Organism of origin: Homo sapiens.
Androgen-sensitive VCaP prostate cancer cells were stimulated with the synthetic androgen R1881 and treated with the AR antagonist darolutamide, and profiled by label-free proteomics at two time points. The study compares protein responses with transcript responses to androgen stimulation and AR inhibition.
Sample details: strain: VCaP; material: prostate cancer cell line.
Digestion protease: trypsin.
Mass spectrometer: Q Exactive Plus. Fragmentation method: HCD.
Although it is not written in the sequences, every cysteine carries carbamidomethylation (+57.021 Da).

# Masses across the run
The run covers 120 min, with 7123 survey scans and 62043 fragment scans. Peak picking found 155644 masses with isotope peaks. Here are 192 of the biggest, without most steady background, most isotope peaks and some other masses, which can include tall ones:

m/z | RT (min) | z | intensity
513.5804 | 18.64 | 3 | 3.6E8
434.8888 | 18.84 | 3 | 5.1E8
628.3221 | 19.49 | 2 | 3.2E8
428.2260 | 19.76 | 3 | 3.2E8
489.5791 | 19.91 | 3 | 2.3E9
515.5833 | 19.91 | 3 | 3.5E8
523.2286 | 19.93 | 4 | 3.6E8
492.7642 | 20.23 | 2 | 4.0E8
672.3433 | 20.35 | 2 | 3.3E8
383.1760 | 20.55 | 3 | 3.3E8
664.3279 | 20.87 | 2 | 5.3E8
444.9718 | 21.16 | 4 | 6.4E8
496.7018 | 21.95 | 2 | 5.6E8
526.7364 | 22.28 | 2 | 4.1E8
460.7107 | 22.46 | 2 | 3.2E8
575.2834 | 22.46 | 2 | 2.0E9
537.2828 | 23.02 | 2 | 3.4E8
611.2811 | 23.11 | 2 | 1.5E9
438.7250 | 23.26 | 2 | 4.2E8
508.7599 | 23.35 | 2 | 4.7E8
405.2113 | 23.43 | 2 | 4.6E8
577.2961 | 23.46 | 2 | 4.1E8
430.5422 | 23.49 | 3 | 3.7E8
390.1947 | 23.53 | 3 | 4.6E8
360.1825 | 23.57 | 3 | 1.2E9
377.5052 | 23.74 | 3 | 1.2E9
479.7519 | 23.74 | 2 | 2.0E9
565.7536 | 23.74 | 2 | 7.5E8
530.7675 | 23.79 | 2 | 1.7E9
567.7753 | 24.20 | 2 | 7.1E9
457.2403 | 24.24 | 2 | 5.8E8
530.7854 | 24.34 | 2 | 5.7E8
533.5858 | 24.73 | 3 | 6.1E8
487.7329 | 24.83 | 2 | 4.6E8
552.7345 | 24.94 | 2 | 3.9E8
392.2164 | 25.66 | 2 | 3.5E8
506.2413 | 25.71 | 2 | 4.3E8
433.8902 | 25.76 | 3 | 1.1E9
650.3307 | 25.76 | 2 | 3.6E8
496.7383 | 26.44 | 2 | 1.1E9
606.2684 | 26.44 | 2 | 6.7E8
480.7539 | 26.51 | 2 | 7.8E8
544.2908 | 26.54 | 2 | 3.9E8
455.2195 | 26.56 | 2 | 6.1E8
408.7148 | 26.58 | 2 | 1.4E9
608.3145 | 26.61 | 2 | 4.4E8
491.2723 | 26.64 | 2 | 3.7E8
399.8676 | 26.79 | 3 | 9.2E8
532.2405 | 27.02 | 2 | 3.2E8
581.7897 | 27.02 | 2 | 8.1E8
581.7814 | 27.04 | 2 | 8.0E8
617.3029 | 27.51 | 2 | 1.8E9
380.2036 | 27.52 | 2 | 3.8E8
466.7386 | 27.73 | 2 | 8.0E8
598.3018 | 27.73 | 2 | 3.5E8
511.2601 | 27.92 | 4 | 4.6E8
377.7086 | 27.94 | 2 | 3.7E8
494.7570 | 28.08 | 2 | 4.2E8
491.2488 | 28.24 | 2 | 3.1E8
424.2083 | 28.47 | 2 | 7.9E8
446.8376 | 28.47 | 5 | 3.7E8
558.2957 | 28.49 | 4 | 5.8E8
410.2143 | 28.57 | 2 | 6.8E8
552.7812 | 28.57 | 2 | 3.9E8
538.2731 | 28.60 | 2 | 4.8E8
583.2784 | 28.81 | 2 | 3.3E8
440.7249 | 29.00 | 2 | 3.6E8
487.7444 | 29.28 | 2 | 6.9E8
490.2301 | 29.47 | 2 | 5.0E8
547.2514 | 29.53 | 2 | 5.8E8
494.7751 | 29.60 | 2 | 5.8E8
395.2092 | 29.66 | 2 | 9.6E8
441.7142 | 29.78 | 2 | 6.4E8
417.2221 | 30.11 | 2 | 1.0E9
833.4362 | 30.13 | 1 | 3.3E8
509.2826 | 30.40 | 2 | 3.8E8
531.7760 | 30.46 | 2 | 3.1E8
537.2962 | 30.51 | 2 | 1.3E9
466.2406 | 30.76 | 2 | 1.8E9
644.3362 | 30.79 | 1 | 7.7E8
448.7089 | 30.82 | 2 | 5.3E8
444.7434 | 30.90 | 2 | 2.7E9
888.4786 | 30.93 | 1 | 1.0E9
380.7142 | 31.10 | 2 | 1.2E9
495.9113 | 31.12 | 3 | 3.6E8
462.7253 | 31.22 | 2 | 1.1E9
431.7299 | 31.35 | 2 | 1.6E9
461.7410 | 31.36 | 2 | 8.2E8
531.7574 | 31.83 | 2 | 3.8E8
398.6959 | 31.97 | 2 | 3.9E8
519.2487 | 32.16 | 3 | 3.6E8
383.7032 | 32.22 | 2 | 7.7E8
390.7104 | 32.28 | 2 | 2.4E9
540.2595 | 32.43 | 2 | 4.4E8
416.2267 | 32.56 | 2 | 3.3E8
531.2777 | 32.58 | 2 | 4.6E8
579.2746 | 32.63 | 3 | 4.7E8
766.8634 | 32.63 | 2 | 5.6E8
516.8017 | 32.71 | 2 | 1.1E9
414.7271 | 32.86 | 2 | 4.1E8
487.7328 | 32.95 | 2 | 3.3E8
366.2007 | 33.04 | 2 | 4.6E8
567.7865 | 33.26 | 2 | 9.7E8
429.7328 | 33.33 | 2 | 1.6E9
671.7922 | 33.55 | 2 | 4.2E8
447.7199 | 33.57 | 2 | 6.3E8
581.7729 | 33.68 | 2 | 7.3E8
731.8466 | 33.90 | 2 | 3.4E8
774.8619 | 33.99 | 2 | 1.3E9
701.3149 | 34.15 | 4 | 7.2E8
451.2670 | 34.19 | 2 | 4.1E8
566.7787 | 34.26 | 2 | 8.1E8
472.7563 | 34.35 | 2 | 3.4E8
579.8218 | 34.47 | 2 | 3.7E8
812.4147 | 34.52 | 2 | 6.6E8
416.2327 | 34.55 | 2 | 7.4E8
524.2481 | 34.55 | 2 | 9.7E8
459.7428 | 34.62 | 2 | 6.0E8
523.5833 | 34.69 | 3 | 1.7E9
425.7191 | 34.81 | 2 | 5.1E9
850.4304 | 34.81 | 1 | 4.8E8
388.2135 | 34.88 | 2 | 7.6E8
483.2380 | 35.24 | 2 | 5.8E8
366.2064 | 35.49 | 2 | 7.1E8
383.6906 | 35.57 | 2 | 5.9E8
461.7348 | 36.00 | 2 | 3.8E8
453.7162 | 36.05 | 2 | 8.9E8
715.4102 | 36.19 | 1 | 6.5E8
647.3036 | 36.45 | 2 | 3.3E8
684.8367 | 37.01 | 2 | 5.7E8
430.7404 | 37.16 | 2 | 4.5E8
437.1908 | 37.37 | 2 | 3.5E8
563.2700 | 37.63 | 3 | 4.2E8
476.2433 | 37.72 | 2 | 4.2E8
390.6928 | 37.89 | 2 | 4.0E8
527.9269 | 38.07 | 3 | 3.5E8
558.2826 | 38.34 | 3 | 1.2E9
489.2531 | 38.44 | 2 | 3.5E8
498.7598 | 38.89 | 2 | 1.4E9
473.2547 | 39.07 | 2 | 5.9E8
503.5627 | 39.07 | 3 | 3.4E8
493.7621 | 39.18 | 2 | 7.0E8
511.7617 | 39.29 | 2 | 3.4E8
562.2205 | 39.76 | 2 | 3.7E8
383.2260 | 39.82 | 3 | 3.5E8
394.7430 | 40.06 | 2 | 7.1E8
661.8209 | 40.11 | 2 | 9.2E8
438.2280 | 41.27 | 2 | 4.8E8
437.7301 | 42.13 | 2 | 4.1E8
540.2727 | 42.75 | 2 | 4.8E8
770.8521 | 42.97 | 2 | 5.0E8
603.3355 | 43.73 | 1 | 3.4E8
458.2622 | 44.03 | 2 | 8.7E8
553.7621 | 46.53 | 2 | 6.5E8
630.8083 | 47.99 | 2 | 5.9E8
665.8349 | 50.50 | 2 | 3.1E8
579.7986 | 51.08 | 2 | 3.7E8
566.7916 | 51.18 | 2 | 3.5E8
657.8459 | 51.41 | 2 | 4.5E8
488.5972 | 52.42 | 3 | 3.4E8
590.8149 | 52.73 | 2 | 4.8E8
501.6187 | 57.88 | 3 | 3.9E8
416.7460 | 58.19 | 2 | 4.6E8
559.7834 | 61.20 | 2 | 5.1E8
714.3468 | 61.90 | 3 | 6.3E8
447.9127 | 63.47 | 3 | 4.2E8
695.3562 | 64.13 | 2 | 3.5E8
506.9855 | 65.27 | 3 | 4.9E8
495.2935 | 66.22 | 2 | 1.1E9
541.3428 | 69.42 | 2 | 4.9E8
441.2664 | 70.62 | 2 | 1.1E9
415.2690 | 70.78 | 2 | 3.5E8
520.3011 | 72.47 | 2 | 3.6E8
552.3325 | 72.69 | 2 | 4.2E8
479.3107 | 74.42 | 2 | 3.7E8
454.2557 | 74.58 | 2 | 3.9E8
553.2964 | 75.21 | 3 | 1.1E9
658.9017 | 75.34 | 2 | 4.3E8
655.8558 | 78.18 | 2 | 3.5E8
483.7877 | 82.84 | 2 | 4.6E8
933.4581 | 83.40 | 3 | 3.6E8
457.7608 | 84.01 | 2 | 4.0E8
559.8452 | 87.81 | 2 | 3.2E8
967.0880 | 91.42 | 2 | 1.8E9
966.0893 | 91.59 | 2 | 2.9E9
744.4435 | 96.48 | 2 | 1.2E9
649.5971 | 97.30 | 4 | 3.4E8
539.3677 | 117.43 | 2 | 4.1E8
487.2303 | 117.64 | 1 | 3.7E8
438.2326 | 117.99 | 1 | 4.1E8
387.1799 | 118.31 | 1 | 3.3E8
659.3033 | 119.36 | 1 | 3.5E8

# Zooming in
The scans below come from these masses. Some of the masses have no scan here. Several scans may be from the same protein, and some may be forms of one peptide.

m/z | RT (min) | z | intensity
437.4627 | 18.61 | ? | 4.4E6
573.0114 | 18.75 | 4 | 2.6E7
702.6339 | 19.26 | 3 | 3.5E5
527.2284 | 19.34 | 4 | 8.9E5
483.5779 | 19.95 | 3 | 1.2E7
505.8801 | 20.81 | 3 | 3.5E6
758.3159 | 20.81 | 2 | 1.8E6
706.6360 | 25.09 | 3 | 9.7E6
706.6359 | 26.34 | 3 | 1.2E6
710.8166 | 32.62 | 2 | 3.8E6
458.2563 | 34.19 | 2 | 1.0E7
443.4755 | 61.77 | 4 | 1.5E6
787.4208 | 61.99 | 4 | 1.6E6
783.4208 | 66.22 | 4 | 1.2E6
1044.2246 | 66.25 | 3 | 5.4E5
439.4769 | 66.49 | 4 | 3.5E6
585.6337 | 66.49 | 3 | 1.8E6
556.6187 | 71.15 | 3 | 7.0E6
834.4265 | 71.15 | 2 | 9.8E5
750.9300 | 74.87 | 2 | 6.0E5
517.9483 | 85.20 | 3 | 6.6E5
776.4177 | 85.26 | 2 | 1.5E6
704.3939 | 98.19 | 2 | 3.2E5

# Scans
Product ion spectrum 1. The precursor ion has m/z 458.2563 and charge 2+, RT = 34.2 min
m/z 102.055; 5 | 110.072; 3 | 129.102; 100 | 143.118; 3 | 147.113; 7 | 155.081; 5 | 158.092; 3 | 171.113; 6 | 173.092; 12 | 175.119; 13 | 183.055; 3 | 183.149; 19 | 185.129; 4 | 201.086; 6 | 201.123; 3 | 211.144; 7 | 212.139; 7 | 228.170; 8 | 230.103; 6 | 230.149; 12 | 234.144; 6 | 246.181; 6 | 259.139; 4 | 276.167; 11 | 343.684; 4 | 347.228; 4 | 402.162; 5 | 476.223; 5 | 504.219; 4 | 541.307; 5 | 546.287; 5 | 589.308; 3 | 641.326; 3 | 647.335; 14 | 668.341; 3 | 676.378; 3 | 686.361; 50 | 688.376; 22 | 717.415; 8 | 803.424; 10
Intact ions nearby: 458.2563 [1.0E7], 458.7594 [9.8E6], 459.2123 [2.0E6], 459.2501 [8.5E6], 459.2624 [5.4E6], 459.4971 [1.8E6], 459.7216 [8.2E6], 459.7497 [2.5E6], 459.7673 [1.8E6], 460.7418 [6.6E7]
Fragment matches: nothing assigned
Proposed sequence: no peptide assigned

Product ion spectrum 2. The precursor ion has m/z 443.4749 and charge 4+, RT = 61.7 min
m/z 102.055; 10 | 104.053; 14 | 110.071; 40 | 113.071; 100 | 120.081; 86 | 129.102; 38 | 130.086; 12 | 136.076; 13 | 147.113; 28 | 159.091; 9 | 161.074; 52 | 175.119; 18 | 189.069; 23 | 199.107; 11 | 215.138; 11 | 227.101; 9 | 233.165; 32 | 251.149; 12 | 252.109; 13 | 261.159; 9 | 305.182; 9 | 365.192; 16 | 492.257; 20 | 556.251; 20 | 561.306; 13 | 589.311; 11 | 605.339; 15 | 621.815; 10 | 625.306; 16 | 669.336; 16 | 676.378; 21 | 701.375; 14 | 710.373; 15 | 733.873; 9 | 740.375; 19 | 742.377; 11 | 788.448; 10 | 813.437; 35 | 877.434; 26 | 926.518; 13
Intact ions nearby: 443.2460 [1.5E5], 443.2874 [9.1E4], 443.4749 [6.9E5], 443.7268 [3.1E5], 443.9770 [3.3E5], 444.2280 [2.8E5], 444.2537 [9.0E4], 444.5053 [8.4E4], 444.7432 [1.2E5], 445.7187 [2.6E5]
Fragment matches: y1 (175.12), y4 (556.25), y5 (669.34), y6 (740.38), y7 (877.43), y12^2 (742.38), y4-CH4SO (492.26), y5-CH4SO (605.34), y6-CH4SO (676.38), y7-CH4SO (813.44), y8-CH4SO (926.52), y12-CH4SO^2 (710.37), a2 (129.10), internal INH (365.19), imm(E) (102.06), imm(M) (104.05), imm(H) (110.07), imm(F) (120.08)
Proposed sequence: VGMEINHLHALFM(ox)SR, probable, 90%
From: SEC23-interacting protein (SEC23IP, Q9Y6Y8)

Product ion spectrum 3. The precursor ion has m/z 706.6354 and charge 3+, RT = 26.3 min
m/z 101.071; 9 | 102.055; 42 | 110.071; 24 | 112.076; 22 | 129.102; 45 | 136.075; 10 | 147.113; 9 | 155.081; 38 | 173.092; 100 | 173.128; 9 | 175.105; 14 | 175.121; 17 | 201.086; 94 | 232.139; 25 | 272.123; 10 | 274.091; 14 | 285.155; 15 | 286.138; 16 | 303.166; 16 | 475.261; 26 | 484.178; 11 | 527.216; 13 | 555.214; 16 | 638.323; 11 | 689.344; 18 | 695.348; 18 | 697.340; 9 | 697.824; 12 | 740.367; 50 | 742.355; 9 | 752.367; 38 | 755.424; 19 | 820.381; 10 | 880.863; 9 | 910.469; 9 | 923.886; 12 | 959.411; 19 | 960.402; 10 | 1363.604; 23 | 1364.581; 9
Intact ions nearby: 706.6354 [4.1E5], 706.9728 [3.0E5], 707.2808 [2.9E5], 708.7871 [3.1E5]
Fragment matches: nothing assigned
Proposed sequence: unidentified

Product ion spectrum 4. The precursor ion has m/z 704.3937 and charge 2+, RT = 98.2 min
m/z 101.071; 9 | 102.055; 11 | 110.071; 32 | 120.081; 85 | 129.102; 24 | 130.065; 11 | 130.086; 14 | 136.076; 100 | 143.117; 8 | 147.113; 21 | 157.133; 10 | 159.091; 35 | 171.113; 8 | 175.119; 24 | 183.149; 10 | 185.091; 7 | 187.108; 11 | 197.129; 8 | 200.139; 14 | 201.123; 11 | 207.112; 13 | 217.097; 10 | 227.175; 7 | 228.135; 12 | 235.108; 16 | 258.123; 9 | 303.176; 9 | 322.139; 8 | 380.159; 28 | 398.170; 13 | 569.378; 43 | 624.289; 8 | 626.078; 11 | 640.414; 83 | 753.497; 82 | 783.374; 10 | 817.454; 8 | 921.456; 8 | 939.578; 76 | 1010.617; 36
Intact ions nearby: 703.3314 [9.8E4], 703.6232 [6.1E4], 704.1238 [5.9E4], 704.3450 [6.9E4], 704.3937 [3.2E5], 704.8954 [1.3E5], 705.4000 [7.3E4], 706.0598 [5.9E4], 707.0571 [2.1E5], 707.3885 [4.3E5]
Fragment matches: y1 (175.12), y5 (569.38), y6 (640.41), y7 (753.50), y8 (939.58), y9 (1010.62), b2 (235.11), b3 (398.17), b2-H2O (217.10), b3-H2O (380.16), a2 (207.11), internal LL (227.18), internal AW (258.12), internal SYA (322.14), imm(F) (120.08), imm(Y) (136.08), imm(W) (159.09)
Proposed sequence: FSYAWLAPLLAR, secure, 99%
From: ATP-binding cassette sub-family C member 10 (ABCC10, Q5T3U5)

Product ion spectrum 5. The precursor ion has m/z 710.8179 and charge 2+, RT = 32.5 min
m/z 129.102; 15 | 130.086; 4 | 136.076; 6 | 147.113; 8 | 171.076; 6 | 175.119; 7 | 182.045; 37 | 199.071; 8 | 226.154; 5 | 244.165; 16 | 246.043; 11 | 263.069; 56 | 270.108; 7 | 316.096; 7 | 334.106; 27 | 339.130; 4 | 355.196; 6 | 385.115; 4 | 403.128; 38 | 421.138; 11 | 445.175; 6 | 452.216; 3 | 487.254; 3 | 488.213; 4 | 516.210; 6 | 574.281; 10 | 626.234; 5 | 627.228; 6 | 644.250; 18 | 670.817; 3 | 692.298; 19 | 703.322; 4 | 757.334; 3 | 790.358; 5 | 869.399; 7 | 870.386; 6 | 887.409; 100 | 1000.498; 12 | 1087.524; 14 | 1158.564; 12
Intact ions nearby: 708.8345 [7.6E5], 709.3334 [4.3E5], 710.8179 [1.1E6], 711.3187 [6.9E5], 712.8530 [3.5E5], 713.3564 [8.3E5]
Fragment matches: y1 (147.11), y2 (244.17), y4 (487.25), y5 (574.28), y6 (703.32), y7 (790.36), y8 (887.41), y9 (1000.50), y10 (1087.52), y11 (1158.56), b2 (263.07), b3 (334.11), b4 (421.14), y1-H2O (129.10), y1-NH3 (130.09), y2-H2O (226.15), y3-H2O (355.20), y8-H2O (869.40), y8-NH3 (870.39), b2-CH4SO (199.07), b3-CH4SO (270.11), b3-H2O (316.10), b4-H2O (403.13), b5-H2O (516.21), internal PSESNE (644.25)
Proposed sequence: DM(ox)ASLPSESNEPK, secure, 99%
From: SEC23-interacting protein (SEC23IP, Q9Y6Y8)

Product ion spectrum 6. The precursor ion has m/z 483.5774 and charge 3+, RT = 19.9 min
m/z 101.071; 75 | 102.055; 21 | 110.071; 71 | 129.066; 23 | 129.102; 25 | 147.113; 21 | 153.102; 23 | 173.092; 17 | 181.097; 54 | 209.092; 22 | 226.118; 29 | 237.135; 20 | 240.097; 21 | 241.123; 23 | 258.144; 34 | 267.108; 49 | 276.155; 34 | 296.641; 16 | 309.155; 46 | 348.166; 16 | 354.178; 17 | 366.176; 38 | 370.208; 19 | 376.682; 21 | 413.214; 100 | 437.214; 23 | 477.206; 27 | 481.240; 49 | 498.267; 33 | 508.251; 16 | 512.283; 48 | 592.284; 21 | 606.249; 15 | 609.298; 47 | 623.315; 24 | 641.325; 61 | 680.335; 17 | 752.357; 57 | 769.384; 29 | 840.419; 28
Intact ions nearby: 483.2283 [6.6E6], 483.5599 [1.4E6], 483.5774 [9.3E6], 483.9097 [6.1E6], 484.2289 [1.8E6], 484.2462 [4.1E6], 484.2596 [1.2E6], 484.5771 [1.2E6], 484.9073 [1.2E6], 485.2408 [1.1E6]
Fragment matches: y4 (508.25), y6^2 (354.18), b3 (370.21), b4 (498.27), b2-NH3 (240.10), b4-NH3 (481.24), a1 (101.07)
Proposed sequence: QQLQLMAQDAFR, uncertain, 60%
From: Death domain-associated protein 6 (DAXX, Q9UER7), if the peptide is right

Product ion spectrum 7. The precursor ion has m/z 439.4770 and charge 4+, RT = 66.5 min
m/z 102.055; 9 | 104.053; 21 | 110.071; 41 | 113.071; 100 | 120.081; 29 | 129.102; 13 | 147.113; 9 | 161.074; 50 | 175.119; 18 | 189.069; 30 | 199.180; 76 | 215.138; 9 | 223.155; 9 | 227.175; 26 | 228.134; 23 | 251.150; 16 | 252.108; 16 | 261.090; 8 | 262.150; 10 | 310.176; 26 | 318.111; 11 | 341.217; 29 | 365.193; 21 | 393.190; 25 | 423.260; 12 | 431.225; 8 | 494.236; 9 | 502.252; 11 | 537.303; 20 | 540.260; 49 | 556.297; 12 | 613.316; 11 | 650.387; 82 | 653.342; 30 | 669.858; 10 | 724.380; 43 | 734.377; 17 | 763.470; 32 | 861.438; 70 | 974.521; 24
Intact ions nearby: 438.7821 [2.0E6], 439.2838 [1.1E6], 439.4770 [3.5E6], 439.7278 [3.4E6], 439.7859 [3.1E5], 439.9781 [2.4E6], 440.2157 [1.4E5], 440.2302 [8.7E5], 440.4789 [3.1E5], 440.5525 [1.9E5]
Against scan 2, this peptide measures about 15.99 Da lighter. The peaks in common include scan 2's y1. Moved by the same mass, divided by the ion's charge: scan 2's y4 to 540.26, y5 to 653.34, y6 to 724.38, y7 to 861.44, y12^2 to 734.38.
Fragment matches: y1 (175.12), y2 (262.15), y3 (393.19), y4 (540.26), y5 (653.34), y6 (724.38), y7 (861.44), y7^2 (431.23), y8 (974.52), y9^2 (556.30), y10^2 (613.32), y11^2 (669.86), y12^2 (734.38), a2 (129.10), internal GM-CO (161.07), internal GM (189.07), internal HL-CO (223.16), internal IN (228.13), internal HL (251.15), internal NH (252.11), internal ME (261.09), internal GME (318.11), internal INH (365.19), internal EINH (494.24), internal NHLH (502.25), imm(E) (102.06), imm(M) (104.05), imm(H) (110.07), imm(F) (120.08)
Proposed sequence: VGMEINHLHALFMSR, secure, 99%
From: SEC23-interacting protein (SEC23IP, Q9Y6Y8)
Probable second peptide in the scan: LLNLYIK, charge 2, m/z 438.78; its peaks: y1 (147.11), b2 (227.18), b3 (341.22), y3 (423.26), y5 (650.39), y6 (763.47)

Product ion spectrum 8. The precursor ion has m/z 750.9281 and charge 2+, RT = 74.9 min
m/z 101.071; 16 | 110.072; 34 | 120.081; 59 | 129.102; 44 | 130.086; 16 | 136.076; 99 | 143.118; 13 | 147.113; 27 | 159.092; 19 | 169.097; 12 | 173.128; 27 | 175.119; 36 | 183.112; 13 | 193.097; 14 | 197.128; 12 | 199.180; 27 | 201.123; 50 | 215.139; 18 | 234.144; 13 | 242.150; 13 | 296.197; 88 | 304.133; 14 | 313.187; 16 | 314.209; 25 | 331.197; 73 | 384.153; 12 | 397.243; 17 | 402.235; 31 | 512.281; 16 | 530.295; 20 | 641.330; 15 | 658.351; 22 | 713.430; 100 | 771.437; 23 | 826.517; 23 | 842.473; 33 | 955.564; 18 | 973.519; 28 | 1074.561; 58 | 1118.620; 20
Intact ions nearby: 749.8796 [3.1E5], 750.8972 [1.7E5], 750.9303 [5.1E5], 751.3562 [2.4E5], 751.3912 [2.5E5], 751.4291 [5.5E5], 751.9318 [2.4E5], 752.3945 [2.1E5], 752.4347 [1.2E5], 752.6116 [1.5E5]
Fragment matches: y1 (147.11), y2 (234.14), y3 (331.20), y4 (402.24), y5 (530.30), y6 (658.35), y7 (771.44), y8 (842.47), y9 (973.52), y10 (1074.56), b2 (201.12), b3 (314.21), y1-H2O (129.10), y1-NH3 (130.09), y3-H2O (313.19), y5-H2O (512.28), y6-NH3 (641.33), b2-H2O (183.11), b3-H2O (296.20), a2 (173.13), internal AP (169.10), internal IT-H2O (197.13), internal IT (215.14), internal IQ (242.15), internal TMA (304.13), imm(Q) (101.07)
Proposed sequence: ISLITMAIQQAPSK, secure, 99%
From: Hepatocyte nuclear factor 3-alpha (FOXA1, P55317)

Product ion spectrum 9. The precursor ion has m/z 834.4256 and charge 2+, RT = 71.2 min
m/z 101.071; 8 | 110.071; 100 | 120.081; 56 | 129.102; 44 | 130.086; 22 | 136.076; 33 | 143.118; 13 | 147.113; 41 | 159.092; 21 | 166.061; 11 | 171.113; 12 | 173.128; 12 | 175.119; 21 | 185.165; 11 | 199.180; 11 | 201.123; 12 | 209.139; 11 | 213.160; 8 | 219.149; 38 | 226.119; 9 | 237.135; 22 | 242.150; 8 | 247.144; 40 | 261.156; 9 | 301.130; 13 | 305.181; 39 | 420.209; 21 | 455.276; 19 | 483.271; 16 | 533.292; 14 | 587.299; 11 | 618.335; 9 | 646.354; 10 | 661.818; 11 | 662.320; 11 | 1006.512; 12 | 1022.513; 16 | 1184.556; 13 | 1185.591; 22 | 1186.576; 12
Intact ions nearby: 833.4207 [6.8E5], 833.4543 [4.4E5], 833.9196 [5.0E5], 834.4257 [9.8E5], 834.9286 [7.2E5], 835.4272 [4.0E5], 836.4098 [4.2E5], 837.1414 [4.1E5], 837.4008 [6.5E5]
Fragment matches: y1 (147.11), y3 (305.18), y4 (420.21), y5 (533.29), y9 (1022.51), y11^2 (661.82), b2 (247.14), b4 (483.27), y1-H2O (129.10), y1-NH3 (130.09), a2 (219.15), a4 (455.28), internal VH-CO (209.14), internal VH (237.14), internal HY (301.13), imm(H) (110.07), imm(F) (120.08), imm(Y) (136.08), imm(W) (159.09), y11^2+i (662.32)
Proposed sequence: VFVHYTGW(diox)LLDGTK, probable, 85%
From: Peptidyl-prolyl cis-trans isomerase FKBP4 (FKBP4, Q02790)

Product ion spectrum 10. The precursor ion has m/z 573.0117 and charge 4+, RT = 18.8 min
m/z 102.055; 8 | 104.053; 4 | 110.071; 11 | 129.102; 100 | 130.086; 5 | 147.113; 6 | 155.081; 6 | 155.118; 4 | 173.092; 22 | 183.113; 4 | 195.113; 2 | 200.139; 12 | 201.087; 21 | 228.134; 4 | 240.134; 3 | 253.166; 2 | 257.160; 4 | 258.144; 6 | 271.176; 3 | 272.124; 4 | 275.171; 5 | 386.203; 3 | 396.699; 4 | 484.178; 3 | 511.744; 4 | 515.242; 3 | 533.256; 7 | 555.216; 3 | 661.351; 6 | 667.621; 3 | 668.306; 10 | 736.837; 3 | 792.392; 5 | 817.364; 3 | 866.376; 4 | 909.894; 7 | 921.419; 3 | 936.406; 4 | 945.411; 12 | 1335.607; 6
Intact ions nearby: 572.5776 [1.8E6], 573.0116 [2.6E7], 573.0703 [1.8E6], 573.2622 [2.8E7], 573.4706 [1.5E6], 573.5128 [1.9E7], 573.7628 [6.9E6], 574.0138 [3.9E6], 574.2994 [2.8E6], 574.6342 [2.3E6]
Fragment matches: y1 (147.11), y2 (275.17), y4 (533.26), y5 (661.35), y6 (792.39), y6^2 (396.70), y8^2 (511.74), y11 (1335.61), y11^2 (668.31), y12^2 (736.84), y15^2 (866.38), y16^2 (909.89), y17^2 (945.41), b2 (200.14), b3 (271.18), b9 (817.36), y1-H2O (129.10), y1-NH3 (130.09), y2-H2O (257.16), y2-NH3 (258.14), y3-H2O (386.20), y4-H2O (515.24), b2-NH3 (183.11), b3-H2O (253.17), b10-H2O (936.41), internal AE-CO (173.09), internal AE (201.09), internal AEA (272.12), imm(E) (102.06), imm(M) (104.05), imm(H) (110.07)
Proposed sequence: AKAEASSGDHPTDTEMKEEQK, secure, 99%
From: Peptidyl-prolyl cis-trans isomerase FKBP4 (FKBP4, Q02790)

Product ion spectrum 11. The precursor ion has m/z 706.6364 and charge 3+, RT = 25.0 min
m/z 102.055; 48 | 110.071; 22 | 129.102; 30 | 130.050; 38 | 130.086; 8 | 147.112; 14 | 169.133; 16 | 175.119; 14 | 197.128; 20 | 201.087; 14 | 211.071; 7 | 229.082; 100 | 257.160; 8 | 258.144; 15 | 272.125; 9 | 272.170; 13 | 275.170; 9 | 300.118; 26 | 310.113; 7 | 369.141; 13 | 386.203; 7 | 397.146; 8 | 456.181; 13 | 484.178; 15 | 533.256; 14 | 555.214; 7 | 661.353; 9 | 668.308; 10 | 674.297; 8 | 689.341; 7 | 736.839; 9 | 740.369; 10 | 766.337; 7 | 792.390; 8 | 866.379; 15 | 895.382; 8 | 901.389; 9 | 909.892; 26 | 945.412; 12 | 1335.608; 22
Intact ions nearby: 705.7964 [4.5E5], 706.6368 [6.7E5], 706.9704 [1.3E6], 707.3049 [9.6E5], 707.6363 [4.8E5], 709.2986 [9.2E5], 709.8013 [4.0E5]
Compared with scan 10, this peptide measures about 171.13 Da lighter. The peaks in common include that scan's y5, y6, y11, y11^2, y12^2, y15^2, y16^2 and y17^2.
Fragment matches: y1 (147.11), y2 (275.17), y4 (533.26), y5 (661.35), y6 (792.39), y11 (1335.61), y11^2 (668.31), y12^2 (736.84), y15^2 (866.38), y16^2 (909.89), y17^2 (945.41), b2 (229.08), b3 (300.12), y1-H2O (129.10), y1-NH3 (130.09), y2-H2O (257.16), y2-NH3 (258.14), y3-H2O (386.20), b2-H2O (211.07), b4-H2O (369.14), a2 (201.09), a3 (272.13), internal GDH (310.11), internal SGDH (397.15), imm(E) (102.06), imm(H) (110.07)
Proposed sequence: (fo)-AEASSGDHPTDTEMKEEQK, probable, 85%
From: Peptidyl-prolyl cis-trans isomerase FKBP4 (FKBP4, Q02790)

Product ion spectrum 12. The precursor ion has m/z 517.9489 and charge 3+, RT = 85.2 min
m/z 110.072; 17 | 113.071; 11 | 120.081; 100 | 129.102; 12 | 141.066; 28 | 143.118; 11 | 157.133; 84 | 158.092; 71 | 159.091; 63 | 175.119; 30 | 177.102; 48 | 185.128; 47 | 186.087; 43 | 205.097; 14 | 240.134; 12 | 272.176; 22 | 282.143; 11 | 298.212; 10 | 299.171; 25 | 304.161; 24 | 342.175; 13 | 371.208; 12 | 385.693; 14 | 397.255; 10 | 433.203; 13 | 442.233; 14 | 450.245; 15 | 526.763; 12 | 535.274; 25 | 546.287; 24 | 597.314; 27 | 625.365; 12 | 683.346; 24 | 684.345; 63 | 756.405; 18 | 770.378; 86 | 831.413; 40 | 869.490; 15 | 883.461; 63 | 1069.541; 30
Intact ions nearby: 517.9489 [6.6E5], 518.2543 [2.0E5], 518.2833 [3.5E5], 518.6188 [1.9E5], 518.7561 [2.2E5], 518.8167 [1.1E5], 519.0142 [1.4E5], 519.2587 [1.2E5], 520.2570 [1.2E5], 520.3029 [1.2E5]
Fragment matches: y1 (175.12), y2 (304.16), y3 (433.20), y4 (546.29), y5 (683.35), y5^2 (342.18), y6 (770.38), y6^2 (385.69), y7 (883.46), y7^2 (442.23), y8 (1069.54), y8^2 (535.27), b2 (186.09), b3 (299.17), b8 (869.49), y8-NH3^2 (526.76), b3-NH3 (282.14), a2 (158.09), internal AL-CO (157.13), internal AL (185.13), internal LAL (298.21), internal ALW (371.21), imm(H) (110.07), imm(W) (159.09)
Proposed sequence: NALALWLSHLEER, secure, 99%
From: Protein Smaug homolog 2 (SAMD4B, Q5PRF9)
Probable second peptide in the scan: GFFSFFQR, charge 2, m/z 518.26; its peaks: b2 (205.10), y3 (450.25), y4 (597.31), y5 (684.35), y6 (831.41)

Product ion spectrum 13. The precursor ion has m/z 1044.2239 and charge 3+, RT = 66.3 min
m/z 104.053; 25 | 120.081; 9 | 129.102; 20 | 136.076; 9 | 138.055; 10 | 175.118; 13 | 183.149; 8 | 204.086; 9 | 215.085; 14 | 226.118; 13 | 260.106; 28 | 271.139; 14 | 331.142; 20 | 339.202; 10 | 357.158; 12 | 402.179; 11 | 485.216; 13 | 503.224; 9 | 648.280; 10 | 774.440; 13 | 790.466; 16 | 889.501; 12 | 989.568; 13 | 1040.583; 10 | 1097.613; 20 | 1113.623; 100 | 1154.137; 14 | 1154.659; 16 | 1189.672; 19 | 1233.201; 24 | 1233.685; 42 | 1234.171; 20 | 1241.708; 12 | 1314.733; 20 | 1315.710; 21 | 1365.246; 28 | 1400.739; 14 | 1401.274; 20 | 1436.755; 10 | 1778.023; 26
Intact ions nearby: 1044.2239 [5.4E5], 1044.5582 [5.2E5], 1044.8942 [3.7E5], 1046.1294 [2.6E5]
Fragment matches: y1 (175.12), y7 (774.44), y10 (1113.62), y11 (1241.71), y14^2 (790.47), y16 (1778.02), y16^2 (889.50), y19^2 (1040.58), y20^2 (1097.61), y21^2 (1154.14), y22^2 (1189.67), y23^2 (1233.20), y24^2 (1314.73), y25^2 (1365.25), y26^2 (1400.74), b3 (260.11), b4 (331.14), b5 (402.18), b6 (503.22), b6-H2O (485.22), b7-H2O (648.28), internal PQ (226.12), internal PQL (339.20), imm(M) (104.05), imm(Y) (136.08)
Proposed sequence: GAMAATYSALNSSKPTPQLKPIESSILAQR, secure, 99%
From: Ribosomal protein S6 kinase alpha-1 (RPS6KA1, Q15418)

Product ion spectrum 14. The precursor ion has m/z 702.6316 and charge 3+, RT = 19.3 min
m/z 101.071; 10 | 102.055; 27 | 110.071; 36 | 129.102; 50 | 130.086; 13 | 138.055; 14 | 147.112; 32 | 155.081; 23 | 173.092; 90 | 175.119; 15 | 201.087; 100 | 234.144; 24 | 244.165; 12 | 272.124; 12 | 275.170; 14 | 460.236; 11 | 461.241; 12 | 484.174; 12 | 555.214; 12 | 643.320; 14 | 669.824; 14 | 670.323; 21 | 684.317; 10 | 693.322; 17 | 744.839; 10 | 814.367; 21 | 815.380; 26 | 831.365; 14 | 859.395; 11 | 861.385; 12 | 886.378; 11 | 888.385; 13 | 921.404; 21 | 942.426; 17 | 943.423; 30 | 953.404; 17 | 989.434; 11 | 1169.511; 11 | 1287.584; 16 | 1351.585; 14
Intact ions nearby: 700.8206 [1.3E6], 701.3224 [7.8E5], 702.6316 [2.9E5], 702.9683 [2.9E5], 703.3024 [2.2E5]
Fragment matches: y1 (147.11), y2 (275.17), y11 (1351.59), y12^2 (744.84), b2 (201.09), b3 (272.12), b10 (953.40), y1-H2O (129.10), y1-NH3 (130.09), a2 (173.09), imm(Q) (101.07), imm(E) (102.06), imm(H) (110.07)
Proposed sequence: AEASSGDHPTDTEM(ox)KEEQK, probable, 90%
From: Peptidyl-prolyl cis-trans isomerase FKBP4 (FKBP4, Q02790)

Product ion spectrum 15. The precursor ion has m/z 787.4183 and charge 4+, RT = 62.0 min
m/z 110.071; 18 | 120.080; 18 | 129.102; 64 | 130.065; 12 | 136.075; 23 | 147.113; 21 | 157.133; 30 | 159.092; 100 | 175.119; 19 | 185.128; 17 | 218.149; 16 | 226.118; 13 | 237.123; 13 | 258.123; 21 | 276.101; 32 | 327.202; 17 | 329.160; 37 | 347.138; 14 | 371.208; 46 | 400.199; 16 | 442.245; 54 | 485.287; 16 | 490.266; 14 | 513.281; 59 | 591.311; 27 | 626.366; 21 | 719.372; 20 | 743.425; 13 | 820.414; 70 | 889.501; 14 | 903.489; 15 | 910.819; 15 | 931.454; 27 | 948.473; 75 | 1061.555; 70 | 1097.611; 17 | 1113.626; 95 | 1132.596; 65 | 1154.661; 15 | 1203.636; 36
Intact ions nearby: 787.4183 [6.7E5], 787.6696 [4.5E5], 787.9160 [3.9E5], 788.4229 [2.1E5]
Against scan 13, this peptide measures about 15.99 Da heavier. Recurring here: scan 13's y1, y10 and y20^2. Moved by the same mass: scan 13's b3 to 276.10, b4 to 347.14.
Fragment matches: y1 (175.12), y8 (903.49), y10 (1113.63), y20^2 (1097.61), b3 (276.10), b4 (347.14), imm(Y) (136.08)
Proposed sequence: GAM(ox)AATYSALNSSKPTPQLKPIESSILAQR, uncertain, 60%
From: Ribosomal protein S6 kinase alpha-1 (RPS6KA1, Q15418), if the peptide is right

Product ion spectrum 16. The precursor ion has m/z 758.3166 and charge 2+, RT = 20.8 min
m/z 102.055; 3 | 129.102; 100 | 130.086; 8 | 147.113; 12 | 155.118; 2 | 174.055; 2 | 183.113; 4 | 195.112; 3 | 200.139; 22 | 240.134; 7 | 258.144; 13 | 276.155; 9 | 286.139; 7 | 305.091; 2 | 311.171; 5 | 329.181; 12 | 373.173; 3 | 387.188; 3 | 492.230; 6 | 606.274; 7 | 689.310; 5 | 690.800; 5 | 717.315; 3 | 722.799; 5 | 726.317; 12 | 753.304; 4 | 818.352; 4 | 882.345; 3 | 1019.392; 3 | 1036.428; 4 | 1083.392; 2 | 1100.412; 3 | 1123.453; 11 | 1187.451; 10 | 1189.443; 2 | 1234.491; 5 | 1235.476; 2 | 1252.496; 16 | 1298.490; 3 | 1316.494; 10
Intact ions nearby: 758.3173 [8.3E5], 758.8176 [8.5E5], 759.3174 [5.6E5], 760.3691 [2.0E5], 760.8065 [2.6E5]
Fragment matches: y1 (147.11), y2 (276.16), y4 (492.23), y5 (606.27), y6 (753.30), y7 (882.35), y8 (1100.41), y9 (1187.45), y10 (1316.49), y11^2 (722.80), b2 (200.14), b3 (329.18), y1-H2O (129.10), y1-NH3 (130.09), y2-H2O (258.14), y3-H2O (387.19), y6-CH4SO (689.31), y7-CH4SO (818.35), y8-NH3 (1083.39), y9-CH4SO (1123.45), y10-CH4SO (1252.50), y10-H2O (1298.49), y11-CH4SO^2 (690.80), b2-NH3 (183.11), b3-H2O (311.17), prec-CH4SO^2 (726.32), imm(E) (102.06)
Proposed sequence: AKESW(diox)EM(ox)NSEEK, probable, 90%
From: Peptidyl-prolyl cis-trans isomerase FKBP4 (FKBP4, Q02790)

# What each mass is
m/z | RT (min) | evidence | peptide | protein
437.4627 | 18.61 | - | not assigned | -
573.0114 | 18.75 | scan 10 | AKAEASSGDHPTDTEMKEEQK | FKBP4
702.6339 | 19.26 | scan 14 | AEASSGDHPTDTEM(ox)KEEQK | FKBP4
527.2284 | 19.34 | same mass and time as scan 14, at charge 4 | AEASSGDHPTDTEM(ox)KEEQK | FKBP4
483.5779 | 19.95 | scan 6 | QQLQLMAQDAFR (uncertain) | DAXX, if the peptide is right
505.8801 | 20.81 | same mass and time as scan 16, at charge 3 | AKESW(diox)EM(ox)NSEEK | FKBP4
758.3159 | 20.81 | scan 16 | AKESW(diox)EM(ox)NSEEK | FKBP4
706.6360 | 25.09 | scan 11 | (fo)-AEASSGDHPTDTEMKEEQK | FKBP4
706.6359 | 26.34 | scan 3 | not assigned | -
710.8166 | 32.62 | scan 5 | DM(ox)ASLPSESNEPK | SEC23IP
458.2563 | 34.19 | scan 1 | not assigned | -
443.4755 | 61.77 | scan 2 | VGMEINHLHALFM(ox)SR | SEC23IP
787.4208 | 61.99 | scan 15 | GAM(ox)AATYSALNSSKPTPQLKPIESSILAQR (uncertain) | RPS6KA1, if the peptide is right
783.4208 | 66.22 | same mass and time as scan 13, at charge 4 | GAMAATYSALNSSKPTPQLKPIESSILAQR | RPS6KA1
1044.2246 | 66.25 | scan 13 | GAMAATYSALNSSKPTPQLKPIESSILAQR | RPS6KA1
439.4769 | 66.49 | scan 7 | VGMEINHLHALFMSR | SEC23IP
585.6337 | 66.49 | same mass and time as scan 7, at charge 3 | VGMEINHLHALFMSR | SEC23IP
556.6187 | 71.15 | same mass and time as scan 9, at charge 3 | VFVHYTGW(diox)LLDGTK | FKBP4
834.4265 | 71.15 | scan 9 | VFVHYTGW(diox)LLDGTK | FKBP4
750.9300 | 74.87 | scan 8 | ISLITMAIQQAPSK | FOXA1
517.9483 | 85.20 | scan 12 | NALALWLSHLEER | SAMD4B
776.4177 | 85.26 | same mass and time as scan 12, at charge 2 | NALALWLSHLEER | SAMD4B
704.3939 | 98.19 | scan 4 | FSYAWLAPLLAR | ABCC10

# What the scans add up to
- Scans 2, 5 and 7: 2 peptides of SEC23-interacting protein (SEC23IP, Q9Y6Y8). These scans cover residues 555-569 and 734-746 of its 1000 residues.
- Scans 9, 10, 11, 14 and 16: 4 peptides of Peptidyl-prolyl cis-trans isomerase FKBP4 (FKBP4, Q02790). These scans cover residues 53-66, 255-266 and 425-445 of its 459 residues.